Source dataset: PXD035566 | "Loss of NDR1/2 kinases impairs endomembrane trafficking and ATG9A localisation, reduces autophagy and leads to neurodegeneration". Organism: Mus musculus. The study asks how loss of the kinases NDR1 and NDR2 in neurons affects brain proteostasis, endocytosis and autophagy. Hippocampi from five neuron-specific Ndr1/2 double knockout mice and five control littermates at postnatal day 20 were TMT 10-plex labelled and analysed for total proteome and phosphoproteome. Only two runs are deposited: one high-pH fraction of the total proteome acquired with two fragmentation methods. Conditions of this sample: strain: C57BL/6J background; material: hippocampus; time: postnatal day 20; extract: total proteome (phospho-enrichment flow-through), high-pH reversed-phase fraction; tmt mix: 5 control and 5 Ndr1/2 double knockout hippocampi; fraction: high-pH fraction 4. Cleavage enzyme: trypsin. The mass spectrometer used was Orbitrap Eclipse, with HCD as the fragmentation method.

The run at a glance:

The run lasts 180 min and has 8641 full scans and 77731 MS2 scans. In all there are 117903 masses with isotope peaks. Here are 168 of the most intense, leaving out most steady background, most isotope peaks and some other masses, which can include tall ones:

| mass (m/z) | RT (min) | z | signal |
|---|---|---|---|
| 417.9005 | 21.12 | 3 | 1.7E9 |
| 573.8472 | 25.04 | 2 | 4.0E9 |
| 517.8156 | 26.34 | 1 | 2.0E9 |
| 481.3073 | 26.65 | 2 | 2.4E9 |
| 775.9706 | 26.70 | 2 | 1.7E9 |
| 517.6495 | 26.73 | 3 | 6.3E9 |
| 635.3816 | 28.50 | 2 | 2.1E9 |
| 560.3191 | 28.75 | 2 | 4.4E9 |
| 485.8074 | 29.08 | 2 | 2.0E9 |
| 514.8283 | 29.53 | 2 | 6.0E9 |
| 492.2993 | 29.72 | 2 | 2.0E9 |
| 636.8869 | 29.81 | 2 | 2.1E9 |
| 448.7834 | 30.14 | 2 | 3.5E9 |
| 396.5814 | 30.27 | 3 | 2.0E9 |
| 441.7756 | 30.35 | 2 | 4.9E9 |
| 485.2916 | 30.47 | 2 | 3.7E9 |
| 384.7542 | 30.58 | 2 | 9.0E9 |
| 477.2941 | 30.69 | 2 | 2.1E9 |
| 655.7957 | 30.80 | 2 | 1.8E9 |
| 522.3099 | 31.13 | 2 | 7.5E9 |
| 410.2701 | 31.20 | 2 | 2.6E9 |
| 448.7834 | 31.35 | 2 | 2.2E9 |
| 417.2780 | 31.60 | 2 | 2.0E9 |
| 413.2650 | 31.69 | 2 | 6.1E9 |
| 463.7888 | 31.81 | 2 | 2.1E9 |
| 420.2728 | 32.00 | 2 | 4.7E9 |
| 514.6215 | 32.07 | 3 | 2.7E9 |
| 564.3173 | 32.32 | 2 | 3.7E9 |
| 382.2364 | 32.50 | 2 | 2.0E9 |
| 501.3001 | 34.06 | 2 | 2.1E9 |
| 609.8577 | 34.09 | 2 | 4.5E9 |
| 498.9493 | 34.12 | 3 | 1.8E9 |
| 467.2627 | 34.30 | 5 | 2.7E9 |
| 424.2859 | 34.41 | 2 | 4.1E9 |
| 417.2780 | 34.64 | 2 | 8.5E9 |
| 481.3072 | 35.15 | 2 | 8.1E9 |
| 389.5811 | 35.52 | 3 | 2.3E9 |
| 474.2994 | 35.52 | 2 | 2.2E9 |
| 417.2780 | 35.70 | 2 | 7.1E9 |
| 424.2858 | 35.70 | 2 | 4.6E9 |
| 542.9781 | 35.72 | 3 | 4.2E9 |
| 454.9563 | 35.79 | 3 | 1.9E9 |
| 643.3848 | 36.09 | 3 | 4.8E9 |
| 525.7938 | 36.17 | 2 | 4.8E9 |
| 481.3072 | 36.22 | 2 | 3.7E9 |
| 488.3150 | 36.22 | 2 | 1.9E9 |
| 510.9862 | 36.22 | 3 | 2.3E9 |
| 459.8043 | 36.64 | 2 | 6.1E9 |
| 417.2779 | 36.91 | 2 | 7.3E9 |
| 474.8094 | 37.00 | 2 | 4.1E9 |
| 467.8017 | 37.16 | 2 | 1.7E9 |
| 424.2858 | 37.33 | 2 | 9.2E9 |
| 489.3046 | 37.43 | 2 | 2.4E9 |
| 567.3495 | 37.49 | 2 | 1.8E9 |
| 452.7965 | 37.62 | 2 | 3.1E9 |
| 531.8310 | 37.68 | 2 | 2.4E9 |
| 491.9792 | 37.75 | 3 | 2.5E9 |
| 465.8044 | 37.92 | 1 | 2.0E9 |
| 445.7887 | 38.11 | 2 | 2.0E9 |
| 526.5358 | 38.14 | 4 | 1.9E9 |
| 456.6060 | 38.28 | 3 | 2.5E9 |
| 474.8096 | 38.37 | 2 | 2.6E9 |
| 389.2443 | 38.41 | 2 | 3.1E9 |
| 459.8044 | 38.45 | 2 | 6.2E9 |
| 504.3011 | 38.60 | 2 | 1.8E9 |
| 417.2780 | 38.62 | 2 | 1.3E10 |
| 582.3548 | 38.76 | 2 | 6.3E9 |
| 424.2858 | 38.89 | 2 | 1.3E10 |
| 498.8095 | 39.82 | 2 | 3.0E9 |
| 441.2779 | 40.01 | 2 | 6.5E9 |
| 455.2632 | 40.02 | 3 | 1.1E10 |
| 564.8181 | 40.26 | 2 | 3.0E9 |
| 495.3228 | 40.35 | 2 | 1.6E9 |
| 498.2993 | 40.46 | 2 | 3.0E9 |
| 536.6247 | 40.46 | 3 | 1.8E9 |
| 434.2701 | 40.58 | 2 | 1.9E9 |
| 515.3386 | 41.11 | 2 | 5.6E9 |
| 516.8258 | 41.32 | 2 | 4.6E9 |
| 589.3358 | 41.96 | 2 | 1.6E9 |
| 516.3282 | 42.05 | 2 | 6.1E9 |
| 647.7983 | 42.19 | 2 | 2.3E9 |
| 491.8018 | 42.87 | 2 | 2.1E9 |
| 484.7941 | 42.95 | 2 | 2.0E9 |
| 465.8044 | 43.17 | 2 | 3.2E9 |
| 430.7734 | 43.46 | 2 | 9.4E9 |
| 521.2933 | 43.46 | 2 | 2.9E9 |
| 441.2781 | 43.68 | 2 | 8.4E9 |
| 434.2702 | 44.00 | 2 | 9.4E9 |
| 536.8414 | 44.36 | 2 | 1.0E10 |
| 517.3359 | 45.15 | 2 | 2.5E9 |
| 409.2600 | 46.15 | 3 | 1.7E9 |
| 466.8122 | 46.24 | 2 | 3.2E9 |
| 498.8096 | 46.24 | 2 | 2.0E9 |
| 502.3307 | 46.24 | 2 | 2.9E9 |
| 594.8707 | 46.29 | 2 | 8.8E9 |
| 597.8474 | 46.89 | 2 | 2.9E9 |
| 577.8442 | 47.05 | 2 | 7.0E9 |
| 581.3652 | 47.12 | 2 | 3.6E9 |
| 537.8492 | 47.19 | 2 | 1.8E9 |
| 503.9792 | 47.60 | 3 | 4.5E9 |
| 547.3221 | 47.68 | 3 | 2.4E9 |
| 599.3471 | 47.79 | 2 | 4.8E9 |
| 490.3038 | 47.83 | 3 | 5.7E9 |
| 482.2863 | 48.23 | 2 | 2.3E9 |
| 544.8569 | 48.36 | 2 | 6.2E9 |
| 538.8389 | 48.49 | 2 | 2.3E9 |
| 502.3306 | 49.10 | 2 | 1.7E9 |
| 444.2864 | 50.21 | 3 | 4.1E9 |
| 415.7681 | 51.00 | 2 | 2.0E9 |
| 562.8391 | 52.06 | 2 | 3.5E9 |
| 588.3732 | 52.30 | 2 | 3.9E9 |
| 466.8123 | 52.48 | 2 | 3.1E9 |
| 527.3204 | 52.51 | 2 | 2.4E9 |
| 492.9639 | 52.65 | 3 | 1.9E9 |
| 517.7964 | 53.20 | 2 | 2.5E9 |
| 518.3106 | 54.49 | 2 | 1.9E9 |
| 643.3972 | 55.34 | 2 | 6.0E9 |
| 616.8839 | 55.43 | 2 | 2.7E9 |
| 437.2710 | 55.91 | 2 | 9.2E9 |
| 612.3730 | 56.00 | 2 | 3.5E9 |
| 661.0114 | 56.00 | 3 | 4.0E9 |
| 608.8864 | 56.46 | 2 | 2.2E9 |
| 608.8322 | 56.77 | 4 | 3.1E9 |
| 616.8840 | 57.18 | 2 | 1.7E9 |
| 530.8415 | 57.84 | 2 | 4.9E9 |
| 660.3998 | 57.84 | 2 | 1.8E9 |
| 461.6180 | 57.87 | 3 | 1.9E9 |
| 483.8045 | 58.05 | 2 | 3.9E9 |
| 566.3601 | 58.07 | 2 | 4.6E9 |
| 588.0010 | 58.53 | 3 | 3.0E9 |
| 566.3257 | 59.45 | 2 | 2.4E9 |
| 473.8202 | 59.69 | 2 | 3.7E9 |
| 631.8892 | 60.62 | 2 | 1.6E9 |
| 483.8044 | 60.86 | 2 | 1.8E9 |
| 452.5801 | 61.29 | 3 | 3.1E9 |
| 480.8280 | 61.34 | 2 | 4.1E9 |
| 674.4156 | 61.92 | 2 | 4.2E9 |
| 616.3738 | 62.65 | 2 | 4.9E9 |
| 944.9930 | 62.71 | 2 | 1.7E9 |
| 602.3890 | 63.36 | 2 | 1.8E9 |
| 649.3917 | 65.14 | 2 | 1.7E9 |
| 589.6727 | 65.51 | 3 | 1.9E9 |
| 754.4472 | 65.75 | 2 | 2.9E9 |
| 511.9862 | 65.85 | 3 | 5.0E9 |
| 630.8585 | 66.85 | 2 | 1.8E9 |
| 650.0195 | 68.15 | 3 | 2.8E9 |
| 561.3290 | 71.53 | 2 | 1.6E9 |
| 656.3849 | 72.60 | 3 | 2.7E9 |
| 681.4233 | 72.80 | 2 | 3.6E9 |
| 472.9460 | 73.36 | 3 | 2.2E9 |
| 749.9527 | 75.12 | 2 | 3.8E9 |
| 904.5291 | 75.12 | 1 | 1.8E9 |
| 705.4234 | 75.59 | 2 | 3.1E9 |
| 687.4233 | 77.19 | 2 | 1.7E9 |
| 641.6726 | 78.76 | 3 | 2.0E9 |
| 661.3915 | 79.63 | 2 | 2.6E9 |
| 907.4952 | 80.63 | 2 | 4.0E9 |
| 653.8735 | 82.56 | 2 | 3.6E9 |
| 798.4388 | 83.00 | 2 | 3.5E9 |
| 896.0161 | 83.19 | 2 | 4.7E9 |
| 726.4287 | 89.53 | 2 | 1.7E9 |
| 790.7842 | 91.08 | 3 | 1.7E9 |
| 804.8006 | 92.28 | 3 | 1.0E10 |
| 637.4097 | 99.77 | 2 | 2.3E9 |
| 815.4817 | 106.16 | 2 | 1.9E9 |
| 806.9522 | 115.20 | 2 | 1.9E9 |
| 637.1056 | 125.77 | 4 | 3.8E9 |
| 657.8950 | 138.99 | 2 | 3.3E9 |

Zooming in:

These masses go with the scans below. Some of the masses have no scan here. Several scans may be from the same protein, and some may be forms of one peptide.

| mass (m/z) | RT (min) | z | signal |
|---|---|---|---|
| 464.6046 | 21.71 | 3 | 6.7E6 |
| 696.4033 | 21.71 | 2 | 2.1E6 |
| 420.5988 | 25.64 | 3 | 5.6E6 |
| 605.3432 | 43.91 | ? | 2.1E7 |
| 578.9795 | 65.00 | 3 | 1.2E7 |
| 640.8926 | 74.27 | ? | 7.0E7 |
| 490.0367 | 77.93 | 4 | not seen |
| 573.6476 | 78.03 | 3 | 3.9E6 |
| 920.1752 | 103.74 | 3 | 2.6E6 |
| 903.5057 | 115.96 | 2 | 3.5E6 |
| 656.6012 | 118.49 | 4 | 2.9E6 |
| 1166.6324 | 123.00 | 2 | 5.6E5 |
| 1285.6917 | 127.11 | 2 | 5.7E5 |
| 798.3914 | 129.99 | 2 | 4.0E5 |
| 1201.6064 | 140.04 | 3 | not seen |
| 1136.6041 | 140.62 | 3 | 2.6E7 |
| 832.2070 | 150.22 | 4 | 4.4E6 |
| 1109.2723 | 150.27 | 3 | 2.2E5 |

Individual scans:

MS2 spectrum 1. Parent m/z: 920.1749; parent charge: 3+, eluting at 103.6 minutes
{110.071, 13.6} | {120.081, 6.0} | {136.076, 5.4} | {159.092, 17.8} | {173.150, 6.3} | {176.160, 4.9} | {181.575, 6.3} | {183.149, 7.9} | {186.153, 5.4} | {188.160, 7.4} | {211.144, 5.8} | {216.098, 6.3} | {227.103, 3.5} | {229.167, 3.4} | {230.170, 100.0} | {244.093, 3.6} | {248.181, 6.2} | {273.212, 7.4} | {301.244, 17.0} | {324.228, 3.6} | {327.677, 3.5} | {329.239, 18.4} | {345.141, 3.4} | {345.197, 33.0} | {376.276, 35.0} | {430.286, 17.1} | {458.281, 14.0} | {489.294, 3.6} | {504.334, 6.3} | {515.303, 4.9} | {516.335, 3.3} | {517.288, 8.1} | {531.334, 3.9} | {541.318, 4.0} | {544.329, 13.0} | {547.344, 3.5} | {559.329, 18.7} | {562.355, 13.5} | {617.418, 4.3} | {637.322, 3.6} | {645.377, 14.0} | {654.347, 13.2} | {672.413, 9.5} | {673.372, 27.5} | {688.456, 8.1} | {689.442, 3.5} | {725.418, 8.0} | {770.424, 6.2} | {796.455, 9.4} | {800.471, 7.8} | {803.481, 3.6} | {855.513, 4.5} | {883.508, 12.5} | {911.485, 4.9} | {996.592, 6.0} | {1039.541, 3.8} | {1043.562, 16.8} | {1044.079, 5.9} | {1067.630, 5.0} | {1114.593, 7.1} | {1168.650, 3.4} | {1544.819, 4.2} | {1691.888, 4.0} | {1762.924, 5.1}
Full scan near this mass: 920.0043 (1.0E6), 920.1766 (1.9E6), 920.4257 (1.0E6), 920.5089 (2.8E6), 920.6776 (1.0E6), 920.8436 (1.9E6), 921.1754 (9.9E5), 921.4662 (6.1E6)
First choice: [TMT6plex]-VTNEPILAFSQGSPERDALQK[TMT6plex] (99%)
Source protein: Delta-1-pyrroline-5-carboxylate dehydrogenase, mitochondrial (Aldh4a1, Q8CHT0)
Matched peaks: 120.081: imm F | 230.170: tag ion | 301.244: a1 | 324.228: int PIL | 329.239: b1 | 345.141: int TNE | 376.276: y1 | 430.286: b2 | 504.334: y2 | 516.335: a3 | 544.329: b3 | 617.418: y3 | 645.377: a4 | 673.372: b4 | 688.456: y4 | 770.424: b5 | 803.481: y5 | 855.513: a6 | 883.508: b6 | 996.592: b7 | 1067.630: b8 | 1168.650: y8-NH3 | 1544.819: y12 | 1691.888: y13 | 1762.924: y14
Probable second peptide in the scan: [TMT6plex]-DITLQQDAYWK[TMT6plex], charge 2, m/z 920.01; its peaks: 458.281: b2 | 559.329: b3 | 562.355: y2 | 672.413: b4 | 725.418: y3 | 796.455: y4 | 800.471: b5 | 911.485: y5 | 1039.541: y6 | 1043.562: b7 | 1114.593: b8

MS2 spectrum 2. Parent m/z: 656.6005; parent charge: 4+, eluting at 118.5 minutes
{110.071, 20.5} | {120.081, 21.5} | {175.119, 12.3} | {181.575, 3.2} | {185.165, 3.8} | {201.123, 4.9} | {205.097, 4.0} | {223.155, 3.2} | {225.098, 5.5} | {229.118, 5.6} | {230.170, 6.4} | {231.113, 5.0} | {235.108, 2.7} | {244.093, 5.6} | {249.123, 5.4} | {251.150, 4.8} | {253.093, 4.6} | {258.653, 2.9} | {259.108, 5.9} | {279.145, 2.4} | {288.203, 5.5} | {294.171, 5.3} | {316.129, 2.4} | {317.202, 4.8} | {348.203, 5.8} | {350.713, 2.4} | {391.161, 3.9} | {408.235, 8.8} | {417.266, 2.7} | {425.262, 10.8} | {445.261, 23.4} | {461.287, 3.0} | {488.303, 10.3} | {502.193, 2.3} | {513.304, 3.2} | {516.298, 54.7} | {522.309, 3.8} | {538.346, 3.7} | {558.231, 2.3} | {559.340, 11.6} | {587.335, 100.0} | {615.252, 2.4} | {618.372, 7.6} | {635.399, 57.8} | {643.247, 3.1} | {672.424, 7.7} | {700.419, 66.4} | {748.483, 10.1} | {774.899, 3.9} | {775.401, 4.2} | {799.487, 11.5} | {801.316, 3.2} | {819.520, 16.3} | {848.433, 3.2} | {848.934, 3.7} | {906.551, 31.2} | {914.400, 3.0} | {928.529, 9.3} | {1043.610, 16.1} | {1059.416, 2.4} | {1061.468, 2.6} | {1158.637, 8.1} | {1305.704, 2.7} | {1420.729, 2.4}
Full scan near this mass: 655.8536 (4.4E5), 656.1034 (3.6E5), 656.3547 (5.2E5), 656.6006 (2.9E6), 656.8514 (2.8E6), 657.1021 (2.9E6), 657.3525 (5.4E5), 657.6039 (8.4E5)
First choice: [TMT6plex]-SQAALVEFGADFDHSAIPIHIR (99%)
Source protein: PNMA family member 8B (Pnma8b, G3X9N3)
Matched peaks: 110.071: imm H | 120.081: imm F | 175.119: y1 | 201.123: int VE-CO | 205.097: int FG | 223.155: int IH-CO | 225.098: int HS | 229.118: int VE | 230.170: tag ion | 244.093: int GAD | 251.150: int IH | 253.093: int DH | 288.203: y2 | 317.202: b1 | 348.203: int PIH | 391.161: int FGAD | 408.235: y3-NH3 | 417.266: a2 | 425.262: y3 | 445.261: b2 | 461.287: int IPIH | 488.303: a3 | 513.304: y9-H2O++ | 516.298: b3 | 522.309: y9++ | 538.346: y4 | 559.340: a4 | 587.335: b4 | 618.372: y5-NH3 | 635.399: y5 | 672.424: a5 | 700.419: b5 | 748.483: y6 | 774.899: y14++ | 775.401: y14++ 13C | 799.487: b6 | 819.520: y7 | 848.433: y15++ | 848.934: y15++ 13C | 906.551: y8 | 928.529: b7 | 1043.610: y9 | 1158.637: y10 | 1305.704: y11 | 1420.729: y12

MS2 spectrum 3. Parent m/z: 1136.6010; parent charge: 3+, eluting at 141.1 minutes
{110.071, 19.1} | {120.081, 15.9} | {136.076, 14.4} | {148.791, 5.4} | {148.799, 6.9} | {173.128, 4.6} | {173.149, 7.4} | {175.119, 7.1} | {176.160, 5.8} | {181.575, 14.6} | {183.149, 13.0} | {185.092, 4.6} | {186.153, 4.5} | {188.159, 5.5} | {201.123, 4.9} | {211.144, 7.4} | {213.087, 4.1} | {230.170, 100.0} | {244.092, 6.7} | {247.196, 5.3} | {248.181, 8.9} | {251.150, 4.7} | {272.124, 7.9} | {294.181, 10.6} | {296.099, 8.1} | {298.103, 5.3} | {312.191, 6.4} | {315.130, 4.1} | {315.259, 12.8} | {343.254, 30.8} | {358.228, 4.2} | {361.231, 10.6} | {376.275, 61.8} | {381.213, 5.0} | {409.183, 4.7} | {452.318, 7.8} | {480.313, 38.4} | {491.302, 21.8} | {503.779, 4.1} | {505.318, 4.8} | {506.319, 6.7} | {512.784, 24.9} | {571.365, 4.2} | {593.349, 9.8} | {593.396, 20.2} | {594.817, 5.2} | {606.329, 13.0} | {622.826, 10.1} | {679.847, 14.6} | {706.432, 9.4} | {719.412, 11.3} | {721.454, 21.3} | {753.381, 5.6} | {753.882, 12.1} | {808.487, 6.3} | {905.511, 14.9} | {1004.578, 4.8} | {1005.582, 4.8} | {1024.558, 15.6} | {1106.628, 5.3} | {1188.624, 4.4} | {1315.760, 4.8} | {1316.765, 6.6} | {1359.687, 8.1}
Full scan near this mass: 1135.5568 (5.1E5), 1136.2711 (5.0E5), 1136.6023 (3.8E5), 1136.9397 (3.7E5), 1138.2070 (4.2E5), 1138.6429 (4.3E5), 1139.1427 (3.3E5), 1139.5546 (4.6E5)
First choice: none found
Part of the spectrum fits: [TMT6plex]-LHLQSTDYGNFLANEASPLTVSVIDDK[TMT6plex], charge 3, m/z 1135.94; its peaks: 376.275: y1 | 480.313: b2 | 491.302: y2 | 593.396: b3 | 606.329: y3 | 719.412: y4 | 721.454: b4 | 808.487: b5 | 905.511: y6 | 1004.578: y7 | 1024.558: b7 | 1315.760: y10

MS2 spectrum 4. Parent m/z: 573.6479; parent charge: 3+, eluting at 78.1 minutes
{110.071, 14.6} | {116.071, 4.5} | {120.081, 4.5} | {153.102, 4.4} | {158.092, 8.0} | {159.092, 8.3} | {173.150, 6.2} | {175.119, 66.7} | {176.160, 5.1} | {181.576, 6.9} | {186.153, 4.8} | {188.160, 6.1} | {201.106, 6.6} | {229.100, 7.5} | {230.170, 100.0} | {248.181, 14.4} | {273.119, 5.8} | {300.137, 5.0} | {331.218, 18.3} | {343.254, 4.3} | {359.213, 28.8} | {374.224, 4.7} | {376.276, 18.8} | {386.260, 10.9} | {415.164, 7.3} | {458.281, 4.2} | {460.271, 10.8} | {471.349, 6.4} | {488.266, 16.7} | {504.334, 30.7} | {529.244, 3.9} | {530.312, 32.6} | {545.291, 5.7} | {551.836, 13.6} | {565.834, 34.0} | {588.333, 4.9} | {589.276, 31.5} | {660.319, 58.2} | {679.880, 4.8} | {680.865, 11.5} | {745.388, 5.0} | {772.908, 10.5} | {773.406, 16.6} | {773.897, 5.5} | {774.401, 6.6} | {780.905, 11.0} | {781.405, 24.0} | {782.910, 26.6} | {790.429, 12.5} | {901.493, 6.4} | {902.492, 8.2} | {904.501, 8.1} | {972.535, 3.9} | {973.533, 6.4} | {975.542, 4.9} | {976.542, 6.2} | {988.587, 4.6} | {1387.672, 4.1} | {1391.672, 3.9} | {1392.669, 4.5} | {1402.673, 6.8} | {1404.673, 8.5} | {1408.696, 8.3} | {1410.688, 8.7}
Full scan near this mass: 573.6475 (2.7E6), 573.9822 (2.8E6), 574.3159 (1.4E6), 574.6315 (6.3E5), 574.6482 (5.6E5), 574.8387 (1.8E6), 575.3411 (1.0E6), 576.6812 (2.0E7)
First choice: [TMT6plex]-EWDLK[TMT6plex]PMADR (99%)
Source protein: Delta-1-pyrroline-5-carboxylate dehydrogenase, mitochondrial (Aldh4a1, Q8CHT0)
Matched peaks: 158.092: y1-NH3 | 159.092: imm W | 175.119: y1 | 230.170: tag ion | 273.119: y2-NH3 | 300.137: int PMA | 331.218: a1 | 359.213: b1 | 415.164: int PMAD | 530.312: y7++ | 545.291: b2 | 565.834: b5++ | 589.276: y5 | 660.319: b3 | 679.880: b7++ | 680.865: y9++ | 772.908: b9++ | 773.406: b4

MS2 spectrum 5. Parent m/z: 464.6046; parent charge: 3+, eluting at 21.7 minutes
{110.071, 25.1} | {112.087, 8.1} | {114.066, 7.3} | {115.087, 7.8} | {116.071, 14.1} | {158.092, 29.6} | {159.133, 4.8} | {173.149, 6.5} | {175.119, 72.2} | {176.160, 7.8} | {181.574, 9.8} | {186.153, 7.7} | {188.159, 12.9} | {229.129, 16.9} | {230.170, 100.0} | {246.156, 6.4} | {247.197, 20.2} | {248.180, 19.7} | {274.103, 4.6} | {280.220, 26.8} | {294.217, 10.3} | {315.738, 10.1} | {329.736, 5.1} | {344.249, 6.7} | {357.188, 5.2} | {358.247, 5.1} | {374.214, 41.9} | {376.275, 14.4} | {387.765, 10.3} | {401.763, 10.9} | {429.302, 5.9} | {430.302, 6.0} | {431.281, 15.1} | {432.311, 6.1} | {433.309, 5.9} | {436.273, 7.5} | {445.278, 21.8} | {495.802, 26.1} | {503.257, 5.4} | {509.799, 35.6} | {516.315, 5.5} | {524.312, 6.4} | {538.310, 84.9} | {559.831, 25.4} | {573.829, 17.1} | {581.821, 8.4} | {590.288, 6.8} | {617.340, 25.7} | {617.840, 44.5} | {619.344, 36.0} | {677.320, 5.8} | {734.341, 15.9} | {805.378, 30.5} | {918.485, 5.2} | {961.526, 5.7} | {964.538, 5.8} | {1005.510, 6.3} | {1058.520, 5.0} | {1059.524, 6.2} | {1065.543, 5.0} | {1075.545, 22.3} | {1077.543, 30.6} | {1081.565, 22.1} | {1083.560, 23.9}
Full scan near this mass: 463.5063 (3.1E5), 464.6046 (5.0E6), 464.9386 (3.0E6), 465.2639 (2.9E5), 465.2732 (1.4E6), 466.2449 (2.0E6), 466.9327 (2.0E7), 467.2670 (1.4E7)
First choice: [TMT6plex]-K[TMT6plex]AGSSEGAAR (99%)
Source protein: PNMA family member 8B (Pnma8b, G3X9N3)
Matched peaks: 112.087: imm R-NH3 | 158.092: y1-NH3 | 175.119: y1 | 229.129: y2-NH3 | 230.170: tag ion | 246.156: y2 | 274.103: int SEG | 294.217: b1++ | 329.736: b2++ | 357.188: y4-NH3 | 358.247: b3++ | 374.214: y4 | 401.763: b4++ | 436.273: b5-H2O++ | 445.278: b5++ | 503.257: y5 | 509.799: b6++ | 538.310: b7++ | 573.829: b8++ | 590.288: y6 | 677.320: y7 | 734.341: y8 | 805.378: y9

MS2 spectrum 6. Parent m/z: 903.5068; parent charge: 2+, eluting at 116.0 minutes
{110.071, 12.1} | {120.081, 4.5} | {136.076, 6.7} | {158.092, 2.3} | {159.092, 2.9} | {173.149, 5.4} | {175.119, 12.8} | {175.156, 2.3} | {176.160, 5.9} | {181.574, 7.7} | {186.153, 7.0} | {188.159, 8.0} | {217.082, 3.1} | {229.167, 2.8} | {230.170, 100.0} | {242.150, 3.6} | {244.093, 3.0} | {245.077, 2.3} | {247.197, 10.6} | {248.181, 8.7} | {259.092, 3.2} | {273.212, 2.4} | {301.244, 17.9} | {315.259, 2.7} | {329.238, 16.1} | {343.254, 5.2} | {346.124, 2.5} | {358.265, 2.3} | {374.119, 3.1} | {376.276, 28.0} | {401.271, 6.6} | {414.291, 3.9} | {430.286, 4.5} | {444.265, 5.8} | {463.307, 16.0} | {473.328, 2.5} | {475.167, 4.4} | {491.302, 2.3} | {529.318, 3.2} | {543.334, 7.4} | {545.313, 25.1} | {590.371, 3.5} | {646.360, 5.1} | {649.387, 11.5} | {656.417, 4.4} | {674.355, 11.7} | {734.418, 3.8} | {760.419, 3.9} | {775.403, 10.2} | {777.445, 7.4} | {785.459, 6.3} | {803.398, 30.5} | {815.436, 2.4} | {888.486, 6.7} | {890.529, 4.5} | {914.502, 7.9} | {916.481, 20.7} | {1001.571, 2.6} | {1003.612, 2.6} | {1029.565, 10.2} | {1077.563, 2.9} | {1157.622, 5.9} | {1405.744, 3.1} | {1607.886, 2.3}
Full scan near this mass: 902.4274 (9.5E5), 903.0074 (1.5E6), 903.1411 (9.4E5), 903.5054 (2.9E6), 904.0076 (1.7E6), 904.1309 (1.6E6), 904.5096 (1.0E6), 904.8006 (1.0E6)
First choice: [TMT6plex]-VTDEELLQWSK[TMT6plex] (99%)
Source protein: Coiled-coil domain-containing protein 85A (Ccdc85a, Q5SP85)
Matched peaks: 159.092: imm W | 217.082: int TD | 230.170: tag ion | 242.150: int LQ | 245.077: int DE | 259.092: int EE | 301.244: a1 | 329.238: b1 | 346.124: int TDE | 358.265: y1-H2O | 374.119: int DEE | 376.276: y1 | 430.286: b2 | 463.307: y2 | 475.167: int TDEE | 545.313: b3 | 646.360: a4 | 649.387: y3 | 674.355: b4 | 760.419: y4-NH3 | 775.403: a5 | 777.445: y4 | 803.398: b5 | 888.486: a6 | 890.529: y5 | 916.481: b6 | 1001.571: a7 | 1003.612: y6 | 1029.565: b7 | 1157.622: b8

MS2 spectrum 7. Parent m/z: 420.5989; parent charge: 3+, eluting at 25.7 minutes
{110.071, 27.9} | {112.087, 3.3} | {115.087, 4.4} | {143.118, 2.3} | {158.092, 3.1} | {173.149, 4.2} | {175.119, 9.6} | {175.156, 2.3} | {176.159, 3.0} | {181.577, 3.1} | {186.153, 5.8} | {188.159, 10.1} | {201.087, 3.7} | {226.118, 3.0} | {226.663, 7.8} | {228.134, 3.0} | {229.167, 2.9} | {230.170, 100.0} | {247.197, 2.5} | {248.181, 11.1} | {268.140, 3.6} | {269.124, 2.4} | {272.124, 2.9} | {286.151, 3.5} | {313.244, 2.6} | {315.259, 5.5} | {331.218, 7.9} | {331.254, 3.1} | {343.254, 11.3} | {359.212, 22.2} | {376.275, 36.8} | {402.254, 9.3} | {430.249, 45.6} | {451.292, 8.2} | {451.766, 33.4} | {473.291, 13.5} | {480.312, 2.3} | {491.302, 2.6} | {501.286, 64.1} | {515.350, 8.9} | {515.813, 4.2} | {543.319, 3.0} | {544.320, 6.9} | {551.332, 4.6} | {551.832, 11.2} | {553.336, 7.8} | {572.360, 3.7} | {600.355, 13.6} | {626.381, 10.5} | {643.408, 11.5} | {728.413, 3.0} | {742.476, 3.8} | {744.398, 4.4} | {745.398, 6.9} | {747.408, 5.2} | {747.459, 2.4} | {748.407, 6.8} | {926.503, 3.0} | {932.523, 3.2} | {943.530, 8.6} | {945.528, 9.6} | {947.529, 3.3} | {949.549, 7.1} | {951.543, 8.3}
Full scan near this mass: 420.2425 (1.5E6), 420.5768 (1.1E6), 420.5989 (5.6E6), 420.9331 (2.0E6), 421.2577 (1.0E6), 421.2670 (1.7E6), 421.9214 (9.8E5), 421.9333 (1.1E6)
First choice: [TMT6plex]-EAAVQRK[TMT6plex] (98%)
Source protein: Protein Niban 2 (Niban2, Q8R1F1)
Matched peaks: 112.087: imm R-NH3 | 230.170: tag ion | 331.218: a1 | 359.212: b1 | 376.275: y1 | 402.254: a2 | 430.249: b2 | 451.292: y6++ | 473.291: a3 | 501.286: b3 | 515.350: y2-NH3 | 572.360: a4 | 600.355: b4 | 643.408: y3-NH3 | 728.413: b5 | 742.476: y4-NH3

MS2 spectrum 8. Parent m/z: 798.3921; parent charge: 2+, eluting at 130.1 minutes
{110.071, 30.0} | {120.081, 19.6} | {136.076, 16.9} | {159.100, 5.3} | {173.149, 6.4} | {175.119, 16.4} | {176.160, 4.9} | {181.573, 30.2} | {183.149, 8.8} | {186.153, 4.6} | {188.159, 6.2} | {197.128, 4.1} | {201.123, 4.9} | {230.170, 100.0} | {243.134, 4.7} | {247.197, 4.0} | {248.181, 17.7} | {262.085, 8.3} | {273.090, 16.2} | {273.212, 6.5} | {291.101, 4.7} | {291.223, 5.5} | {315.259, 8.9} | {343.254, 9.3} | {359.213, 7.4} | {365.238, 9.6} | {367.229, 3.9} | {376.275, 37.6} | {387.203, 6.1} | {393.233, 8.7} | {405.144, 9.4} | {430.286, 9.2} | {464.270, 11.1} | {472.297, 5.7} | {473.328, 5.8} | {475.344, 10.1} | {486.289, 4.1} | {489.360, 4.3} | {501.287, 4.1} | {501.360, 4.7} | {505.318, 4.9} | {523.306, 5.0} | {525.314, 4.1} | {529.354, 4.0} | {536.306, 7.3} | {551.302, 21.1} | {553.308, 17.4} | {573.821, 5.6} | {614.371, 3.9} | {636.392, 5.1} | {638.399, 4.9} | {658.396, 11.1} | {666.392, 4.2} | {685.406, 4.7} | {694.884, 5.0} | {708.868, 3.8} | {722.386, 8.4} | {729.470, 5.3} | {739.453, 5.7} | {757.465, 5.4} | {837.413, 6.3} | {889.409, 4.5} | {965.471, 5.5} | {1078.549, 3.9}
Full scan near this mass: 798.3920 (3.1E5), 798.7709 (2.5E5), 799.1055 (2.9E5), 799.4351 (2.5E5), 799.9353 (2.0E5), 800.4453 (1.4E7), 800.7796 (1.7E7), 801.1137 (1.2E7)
First choice: [Acetyl]-TM[Oxidation]NLLQDWC[Carbamidomethyl]K[TMT6plex] (99%)
Source protein: PNMA family member 8B (Pnma8b, G3X9N3)
Matched peaks: 230.170: tag ion | 273.090: b2-H2O | 291.101: b2 | 376.275: y1 | 405.144: b3 | 536.306: y2 | 722.386: y3 | 837.413: y4 | 965.471: y5 | 1078.549: y6

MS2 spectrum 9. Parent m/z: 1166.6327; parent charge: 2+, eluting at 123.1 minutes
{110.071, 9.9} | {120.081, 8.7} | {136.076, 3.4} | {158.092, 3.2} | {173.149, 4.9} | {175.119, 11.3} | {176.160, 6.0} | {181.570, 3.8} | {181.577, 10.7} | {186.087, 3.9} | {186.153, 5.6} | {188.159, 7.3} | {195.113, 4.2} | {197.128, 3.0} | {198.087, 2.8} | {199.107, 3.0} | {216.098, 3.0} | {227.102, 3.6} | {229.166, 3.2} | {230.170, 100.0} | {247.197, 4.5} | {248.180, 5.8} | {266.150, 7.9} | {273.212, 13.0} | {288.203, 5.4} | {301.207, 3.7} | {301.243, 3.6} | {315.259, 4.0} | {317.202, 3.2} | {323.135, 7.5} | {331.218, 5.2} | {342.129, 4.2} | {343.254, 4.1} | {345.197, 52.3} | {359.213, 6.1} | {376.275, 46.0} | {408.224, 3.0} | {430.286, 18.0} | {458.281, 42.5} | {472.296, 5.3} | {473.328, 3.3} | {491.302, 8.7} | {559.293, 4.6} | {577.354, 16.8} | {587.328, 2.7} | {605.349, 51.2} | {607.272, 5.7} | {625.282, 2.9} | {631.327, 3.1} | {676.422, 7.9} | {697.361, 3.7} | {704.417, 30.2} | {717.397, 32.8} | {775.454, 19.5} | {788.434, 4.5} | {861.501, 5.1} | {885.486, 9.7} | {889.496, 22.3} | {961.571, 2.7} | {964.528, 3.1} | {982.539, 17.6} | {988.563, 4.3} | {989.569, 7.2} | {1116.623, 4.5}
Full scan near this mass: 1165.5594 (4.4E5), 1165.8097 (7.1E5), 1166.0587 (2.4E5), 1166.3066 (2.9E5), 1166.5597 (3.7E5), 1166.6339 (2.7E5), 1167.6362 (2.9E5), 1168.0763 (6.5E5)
First choice: [TMT6plex]-DLFVANVQSFPPAPEDK[TMT6plex] (99%)
Source protein: Beta-arrestin-1 (Arrb1, Q8BWG8)
Matched peaks: 120.081: imm F | 158.092: int AN-CO | 186.087: int AN | 195.113: int PP | 198.087: int QS-H2O | 199.107: int PE-CO | 216.098: int QS | 227.102: int PE | 230.170: tag ion | 266.150: int PPA | 317.202: a1 | 342.129: int PED | 345.197: b1 | 376.275: y1 | 430.286: a2 | 458.281: b2 | 491.302: y2 | 577.354: a3 | 605.349: b3 | 607.272: int PPAPED | 676.422: a4 | 704.417: b4 | 717.397: y4 | 775.454: b5 | 788.434: y5 | 861.501: a6 | 885.486: y6 | 889.496: b6 | 964.528: y7-H2O | 982.539: y7 | 988.563: b7 | 1116.623: b8

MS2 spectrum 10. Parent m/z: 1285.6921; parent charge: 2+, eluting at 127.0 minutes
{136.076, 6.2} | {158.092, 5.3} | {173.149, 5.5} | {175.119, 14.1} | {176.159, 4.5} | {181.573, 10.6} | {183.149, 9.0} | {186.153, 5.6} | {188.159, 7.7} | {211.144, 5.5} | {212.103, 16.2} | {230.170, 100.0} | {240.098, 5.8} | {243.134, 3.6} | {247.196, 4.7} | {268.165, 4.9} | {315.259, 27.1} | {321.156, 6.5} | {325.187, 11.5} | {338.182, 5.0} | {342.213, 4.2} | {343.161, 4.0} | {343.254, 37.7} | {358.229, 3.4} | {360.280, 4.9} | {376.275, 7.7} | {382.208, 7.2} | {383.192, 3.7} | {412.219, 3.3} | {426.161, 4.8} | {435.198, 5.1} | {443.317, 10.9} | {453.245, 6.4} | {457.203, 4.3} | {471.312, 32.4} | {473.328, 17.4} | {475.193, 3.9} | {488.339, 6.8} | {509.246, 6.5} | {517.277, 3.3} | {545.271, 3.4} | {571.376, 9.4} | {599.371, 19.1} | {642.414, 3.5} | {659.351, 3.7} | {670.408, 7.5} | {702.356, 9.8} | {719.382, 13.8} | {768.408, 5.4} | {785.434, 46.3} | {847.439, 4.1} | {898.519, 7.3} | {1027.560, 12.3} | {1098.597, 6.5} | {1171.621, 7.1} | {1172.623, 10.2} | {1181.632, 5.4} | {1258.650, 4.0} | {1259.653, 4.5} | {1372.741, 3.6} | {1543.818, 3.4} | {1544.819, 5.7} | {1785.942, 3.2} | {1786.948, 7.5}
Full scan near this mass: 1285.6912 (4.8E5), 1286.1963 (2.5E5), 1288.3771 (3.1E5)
First choice: [TMT6plex]-LQQADIEATLSPNLQPLGNYR (99%)
Source protein: PNMA family member 8B (Pnma8b, G3X9N3)
Matched peaks: 136.076: imm Y | 158.092: y1-NH3 | 175.119: y1 | 183.149: int PL-CO | 211.144: int PL | 212.103: int PN | 230.170: tag ion | 243.134: int IE | 268.165: int PLG | 315.259: a1 | 321.156: y2-NH3 | 325.187: int PNL | 338.182: y2 | 343.254: b1 | 382.208: int PLGN | 412.219: int LSPN | 435.198: y3-NH3 | 443.317: a2 | 453.245: int PNLQ | 471.312: b2 | 509.246: y4 | 545.271: int PLGNY | 571.376: a3 | 599.371: b3 | 642.414: a4 | 670.408: b4 | 702.356: y6-NH3 | 719.382: y6 | 768.408: b5-NH3 | 785.434: b5 | 847.439: y7 | 898.519: b6 | 1027.560: b7 | 1098.597: b8 | 1171.621: y10 | 1172.623: y10 13C | 1181.632: b9-H2O | 1258.650: y11 | 1259.653: y11 13C | 1543.818: y14 | 1544.819: y14 13C | 1785.942: y16

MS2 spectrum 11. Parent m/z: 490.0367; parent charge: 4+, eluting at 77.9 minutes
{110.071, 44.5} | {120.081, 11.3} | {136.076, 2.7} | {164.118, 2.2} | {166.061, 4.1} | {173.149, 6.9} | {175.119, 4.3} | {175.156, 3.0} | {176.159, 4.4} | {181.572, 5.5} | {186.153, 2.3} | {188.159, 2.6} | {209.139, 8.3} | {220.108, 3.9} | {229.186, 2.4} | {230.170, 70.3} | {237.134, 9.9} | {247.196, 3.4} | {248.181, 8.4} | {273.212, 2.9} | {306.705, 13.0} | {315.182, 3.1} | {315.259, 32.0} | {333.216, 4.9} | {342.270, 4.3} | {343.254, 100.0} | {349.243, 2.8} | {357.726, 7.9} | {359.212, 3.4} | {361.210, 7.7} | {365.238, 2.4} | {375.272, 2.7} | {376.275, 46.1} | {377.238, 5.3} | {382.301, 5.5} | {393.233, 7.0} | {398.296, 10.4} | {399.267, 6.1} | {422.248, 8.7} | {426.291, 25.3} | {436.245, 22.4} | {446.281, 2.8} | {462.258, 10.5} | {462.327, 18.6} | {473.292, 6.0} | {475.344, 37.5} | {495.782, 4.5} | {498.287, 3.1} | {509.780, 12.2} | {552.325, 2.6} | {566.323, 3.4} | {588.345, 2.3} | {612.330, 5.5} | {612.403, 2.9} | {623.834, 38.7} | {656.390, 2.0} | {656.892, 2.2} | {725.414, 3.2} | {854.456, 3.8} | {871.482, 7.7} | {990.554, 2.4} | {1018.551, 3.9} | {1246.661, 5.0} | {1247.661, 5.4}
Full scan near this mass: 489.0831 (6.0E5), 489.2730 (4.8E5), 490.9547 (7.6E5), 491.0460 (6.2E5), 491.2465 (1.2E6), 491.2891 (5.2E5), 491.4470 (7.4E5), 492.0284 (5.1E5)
First choice: [TMT6plex]-RENLEFIDVHVK[TMT6plex] (99%)
Source protein: Leukocyte elastase inhibitor A (Serpinb1a, Q9D154)
Matched peaks: 110.071: imm H | 120.081: imm F | 230.170: tag ion | 306.705: y3++ | 315.182: b3++ | 376.275: y1 | 436.245: b5++ | 475.344: y2 | 498.287: b2-NH3 | 509.780: b6++ | 566.323: b7++ | 612.330: b3-NH3 | 612.403: y3 | 623.834: b8++ | 725.414: b4-NH3 | 854.456: b5-NH3 | 871.482: b5 | 990.554: a6 | 1018.551: b6 | 1246.661: b8 | 1247.661: b8 13C

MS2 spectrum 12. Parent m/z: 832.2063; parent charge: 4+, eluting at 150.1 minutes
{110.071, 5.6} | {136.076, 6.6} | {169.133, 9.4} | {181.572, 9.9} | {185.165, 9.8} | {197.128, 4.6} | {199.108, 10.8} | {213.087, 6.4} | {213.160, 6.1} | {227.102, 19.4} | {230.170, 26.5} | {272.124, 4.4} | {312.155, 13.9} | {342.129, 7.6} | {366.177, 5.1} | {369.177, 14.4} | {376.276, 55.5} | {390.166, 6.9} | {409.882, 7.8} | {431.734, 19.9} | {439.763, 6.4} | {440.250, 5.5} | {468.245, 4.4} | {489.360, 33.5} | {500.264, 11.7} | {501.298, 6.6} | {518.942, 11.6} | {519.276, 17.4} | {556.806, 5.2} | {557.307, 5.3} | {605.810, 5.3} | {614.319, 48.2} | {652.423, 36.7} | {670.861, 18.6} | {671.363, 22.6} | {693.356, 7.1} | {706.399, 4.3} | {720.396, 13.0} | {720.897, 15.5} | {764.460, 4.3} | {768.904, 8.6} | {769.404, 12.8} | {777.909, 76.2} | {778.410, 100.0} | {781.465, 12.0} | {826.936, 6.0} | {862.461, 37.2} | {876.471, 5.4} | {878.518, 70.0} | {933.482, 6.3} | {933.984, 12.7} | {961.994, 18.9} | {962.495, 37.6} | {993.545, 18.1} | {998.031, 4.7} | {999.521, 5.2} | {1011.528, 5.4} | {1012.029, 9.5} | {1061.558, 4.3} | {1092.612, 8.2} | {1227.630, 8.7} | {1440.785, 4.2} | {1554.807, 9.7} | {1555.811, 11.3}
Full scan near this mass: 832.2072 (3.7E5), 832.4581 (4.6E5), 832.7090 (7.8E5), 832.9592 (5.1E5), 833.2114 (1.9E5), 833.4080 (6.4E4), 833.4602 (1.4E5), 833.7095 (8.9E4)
First choice: [TMT6plex]-RDFVDHIDLVDPVDGVVLVDPEYLK[TMT6plex] (99%)
Source protein: Beta-arrestin-1 (Arrb1, Q8BWG8)
Matched peaks: 110.071: imm H | 136.076: imm Y | 169.133: int PV-CO | 185.165: int LV-CO | 197.128: int PV | 199.108: int PE-CO | 213.087: int DP | 213.160: int LV | 227.102: int PE | 230.170: tag ion | 272.124: int VDG | 312.155: int VDP | 342.129: int DPE | 366.177: int DHI | 369.177: int PVDG | 376.276: y1 | 390.166: int PEY | 409.882: b8+++ | 431.734: b5++ | 439.763: y5++ | 468.245: int PVDGV | 489.360: y2 | 500.264: b6++ | 501.298: b2 | 518.942: b11+++ | 519.276: b11+++ 13C | 556.806: b7++ | 557.307: b7++ 13C | 605.810: b8-NH3++ | 614.319: b8++ | 652.423: y3 | 670.861: b9++ | 671.363: b9++ 13C | 720.396: b10++ | 720.897: b10++ 13C | 768.904: b11-H2O++ | 769.404: b11-H2O++ 13C | 777.909: b11++ | 778.410: b11++ 13C | 781.465: y4 | 862.461: b5 | 878.518: y5 | 933.482: b14++ | 933.984: b14++ 13C | 961.994: b15++ | 962.495: b15++ 13C | 993.545: y6 | 999.521: b6 | 1011.528: b16++ | 1012.029: b16++ 13C | 1092.612: y7 | 1227.630: b8 | 1554.807: b11 | 1555.811: b11 13C

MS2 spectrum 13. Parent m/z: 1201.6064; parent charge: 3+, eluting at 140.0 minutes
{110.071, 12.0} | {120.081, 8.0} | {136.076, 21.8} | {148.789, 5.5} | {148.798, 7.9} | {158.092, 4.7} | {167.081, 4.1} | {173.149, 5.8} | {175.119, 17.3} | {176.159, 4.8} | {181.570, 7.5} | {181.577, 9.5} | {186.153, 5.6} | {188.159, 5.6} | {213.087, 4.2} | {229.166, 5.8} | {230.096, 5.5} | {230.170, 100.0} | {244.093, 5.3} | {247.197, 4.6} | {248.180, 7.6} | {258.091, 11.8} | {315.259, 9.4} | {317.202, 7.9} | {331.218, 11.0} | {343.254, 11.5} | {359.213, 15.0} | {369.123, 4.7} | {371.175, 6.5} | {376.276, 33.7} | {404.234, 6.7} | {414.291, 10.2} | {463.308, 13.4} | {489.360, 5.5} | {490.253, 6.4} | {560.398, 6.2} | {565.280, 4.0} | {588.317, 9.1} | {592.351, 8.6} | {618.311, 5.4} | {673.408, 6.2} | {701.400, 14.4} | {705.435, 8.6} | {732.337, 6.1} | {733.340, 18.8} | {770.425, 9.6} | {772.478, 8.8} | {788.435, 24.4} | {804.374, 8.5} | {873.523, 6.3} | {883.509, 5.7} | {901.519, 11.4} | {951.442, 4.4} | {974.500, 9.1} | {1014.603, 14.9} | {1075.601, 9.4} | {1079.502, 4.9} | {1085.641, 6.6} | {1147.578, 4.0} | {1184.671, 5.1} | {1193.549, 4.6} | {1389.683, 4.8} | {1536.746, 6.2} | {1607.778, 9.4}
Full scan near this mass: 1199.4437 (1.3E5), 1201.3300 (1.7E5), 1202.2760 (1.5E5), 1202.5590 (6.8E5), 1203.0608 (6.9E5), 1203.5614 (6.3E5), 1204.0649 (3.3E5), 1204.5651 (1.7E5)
First choice: [TMT6plex]-SSPSLSILAGGQC[Carbamidomethyl]NESVGYYVEPC[Carbamidomethyl]IIESK[TMT6plex] (90%)
Source protein: Delta-1-pyrroline-5-carboxylate dehydrogenase, mitochondrial (Aldh4a1, Q8CHT0)
Matched peaks: 136.076: imm Y | 230.170: tag ion | 317.202: b1 | 371.175: int PC[Carbamidomethyl]I | 376.276: y1 | 404.234: b2 | 463.308: y2 | 588.317: b4 | 592.351: y3 | 673.408: a5 | 701.400: b5 | 705.435: y4 | 770.425: b6-H2O | 788.435: b6 | 873.523: a7 | 883.509: b7-H2O | 901.519: b7 | 1014.603: b8 | 1075.601: y7 | 1085.641: b9
Probable second peptide in the scan: [TMT6plex]-EMQDAFQNAYM[Oxidation]ELGGLGER, charge 2, m/z 1202.56; its peaks: 175.119: y1 | 490.253: b2 | 618.311: b3 | 733.340: b4 | 804.374: b5 | 951.442: b6 | 1079.502: b7 | 1193.549: b8

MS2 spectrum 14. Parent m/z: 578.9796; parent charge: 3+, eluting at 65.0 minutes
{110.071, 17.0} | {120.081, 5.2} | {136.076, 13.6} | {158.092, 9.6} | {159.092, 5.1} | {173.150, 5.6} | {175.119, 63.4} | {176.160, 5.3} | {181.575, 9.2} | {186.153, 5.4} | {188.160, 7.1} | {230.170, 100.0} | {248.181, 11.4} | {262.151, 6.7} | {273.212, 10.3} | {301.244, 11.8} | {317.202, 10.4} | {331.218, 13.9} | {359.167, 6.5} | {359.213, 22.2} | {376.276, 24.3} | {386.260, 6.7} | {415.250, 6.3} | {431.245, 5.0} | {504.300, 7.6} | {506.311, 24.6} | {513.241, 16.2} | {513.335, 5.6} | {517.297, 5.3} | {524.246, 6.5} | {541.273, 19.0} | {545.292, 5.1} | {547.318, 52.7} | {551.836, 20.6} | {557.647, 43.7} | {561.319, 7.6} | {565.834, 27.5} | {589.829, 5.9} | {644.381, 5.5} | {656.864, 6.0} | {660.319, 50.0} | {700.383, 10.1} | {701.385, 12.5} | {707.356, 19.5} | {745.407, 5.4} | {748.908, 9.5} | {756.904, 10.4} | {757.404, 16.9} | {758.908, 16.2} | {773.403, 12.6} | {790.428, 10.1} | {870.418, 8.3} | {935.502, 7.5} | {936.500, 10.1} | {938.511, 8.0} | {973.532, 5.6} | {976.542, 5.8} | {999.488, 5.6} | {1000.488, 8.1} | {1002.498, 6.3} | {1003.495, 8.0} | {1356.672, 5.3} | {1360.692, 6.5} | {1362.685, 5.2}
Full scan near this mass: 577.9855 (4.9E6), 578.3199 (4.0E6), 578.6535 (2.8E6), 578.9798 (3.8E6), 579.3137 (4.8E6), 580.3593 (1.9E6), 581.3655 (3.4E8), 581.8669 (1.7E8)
Relative to scan 4, this peptide measures about 16.00 Da heavier. Recurring here: scan 4's b1, b2, b3, b4, b5++ and y1.
First choice: [TMT6plex]-EWDLK[TMT6plex]PM[Oxidation]ADR (99%)
Source protein: Delta-1-pyrroline-5-carboxylate dehydrogenase, mitochondrial (Aldh4a1, Q8CHT0)
Matched peaks: 158.092: y1-NH3 | 159.092: imm W | 175.119: y1 | 230.170: tag ion | 331.218: a1 | 359.213: b1 | 517.297: a2 | 541.273: y5-CH4SO | 545.292: b2 | 557.647: parent-CH4SO+++ | 565.834: b5++ | 660.319: b3 | 745.407: a4 | 773.403: b4

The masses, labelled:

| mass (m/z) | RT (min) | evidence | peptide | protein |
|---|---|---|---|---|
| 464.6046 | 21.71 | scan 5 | [TMT6plex]-K[TMT6plex]AGSSEGAAR | Pnma8b |
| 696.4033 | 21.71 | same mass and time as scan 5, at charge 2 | [TMT6plex]-K[TMT6plex]AGSSEGAAR | Pnma8b |
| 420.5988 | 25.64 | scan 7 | [TMT6plex]-EAAVQRK[TMT6plex] | Niban2 |
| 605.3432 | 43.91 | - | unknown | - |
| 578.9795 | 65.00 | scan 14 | [TMT6plex]-EWDLK[TMT6plex]PM[Oxidation]ADR | Aldh4a1 |
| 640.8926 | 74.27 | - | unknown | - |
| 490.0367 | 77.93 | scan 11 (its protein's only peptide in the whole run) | [TMT6plex]-RENLEFIDVHVK[TMT6plex] | Serpinb1a (rests on one peptide) |
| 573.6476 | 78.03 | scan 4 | [TMT6plex]-EWDLK[TMT6plex]PMADR | Aldh4a1 |
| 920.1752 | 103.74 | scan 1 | [TMT6plex]-VTNEPILAFSQGSPERDALQK[TMT6plex] | Aldh4a1 |
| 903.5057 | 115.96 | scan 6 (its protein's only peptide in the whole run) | [TMT6plex]-VTDEELLQWSK[TMT6plex] | Ccdc85a (rests on one peptide) |
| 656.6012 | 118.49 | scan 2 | [TMT6plex]-SQAALVEFGADFDHSAIPIHIR | Pnma8b |
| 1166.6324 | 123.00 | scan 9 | [TMT6plex]-DLFVANVQSFPPAPEDK[TMT6plex] | Arrb1 |
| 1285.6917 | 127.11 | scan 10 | [TMT6plex]-LQQADIEATLSPNLQPLGNYR | Pnma8b |
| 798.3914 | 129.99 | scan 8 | [Acetyl]-TM[Oxidation]NLLQDWC[Carbamidomethyl]K[TMT6plex] | Pnma8b |
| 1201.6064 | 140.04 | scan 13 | [TMT6plex]-SSPSLSILAGGQC[Carbamidomethyl]NESVGYYVEPC[Carbamidomethyl]IIESK[TMT6plex] | Aldh4a1 |
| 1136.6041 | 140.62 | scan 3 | unknown | - |
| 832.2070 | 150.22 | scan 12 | [TMT6plex]-RDFVDHIDLVDPVDGVVLVDPEYLK[TMT6plex] | Arrb1 |
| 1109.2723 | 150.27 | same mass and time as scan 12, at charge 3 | [TMT6plex]-RDFVDHIDLVDPVDGVVLVDPEYLK[TMT6plex] | Arrb1 |

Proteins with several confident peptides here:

- Scans 1, 4, 13 and 14: 3 peptides of Delta-1-pyrroline-5-carboxylate dehydrogenase, mitochondrial (Aldh4a1, Q8CHT0). These scans cover residues 31-51, 114-123 and 408-436 of its 562 residues.
- Scans 2, 5, 8 and 10: 4 peptides of PNMA family member 8B (Pnma8b, G3X9N3). These scans cover residues 2-11, 30-50, 62-83 and 143-152 of its 661 residues.
- Scans 9 and 12: 2 peptides of Beta-arrestin-1 (Arrb1, Q8BWG8). These scans cover residues 25-49 and 78-94 of its 418 residues.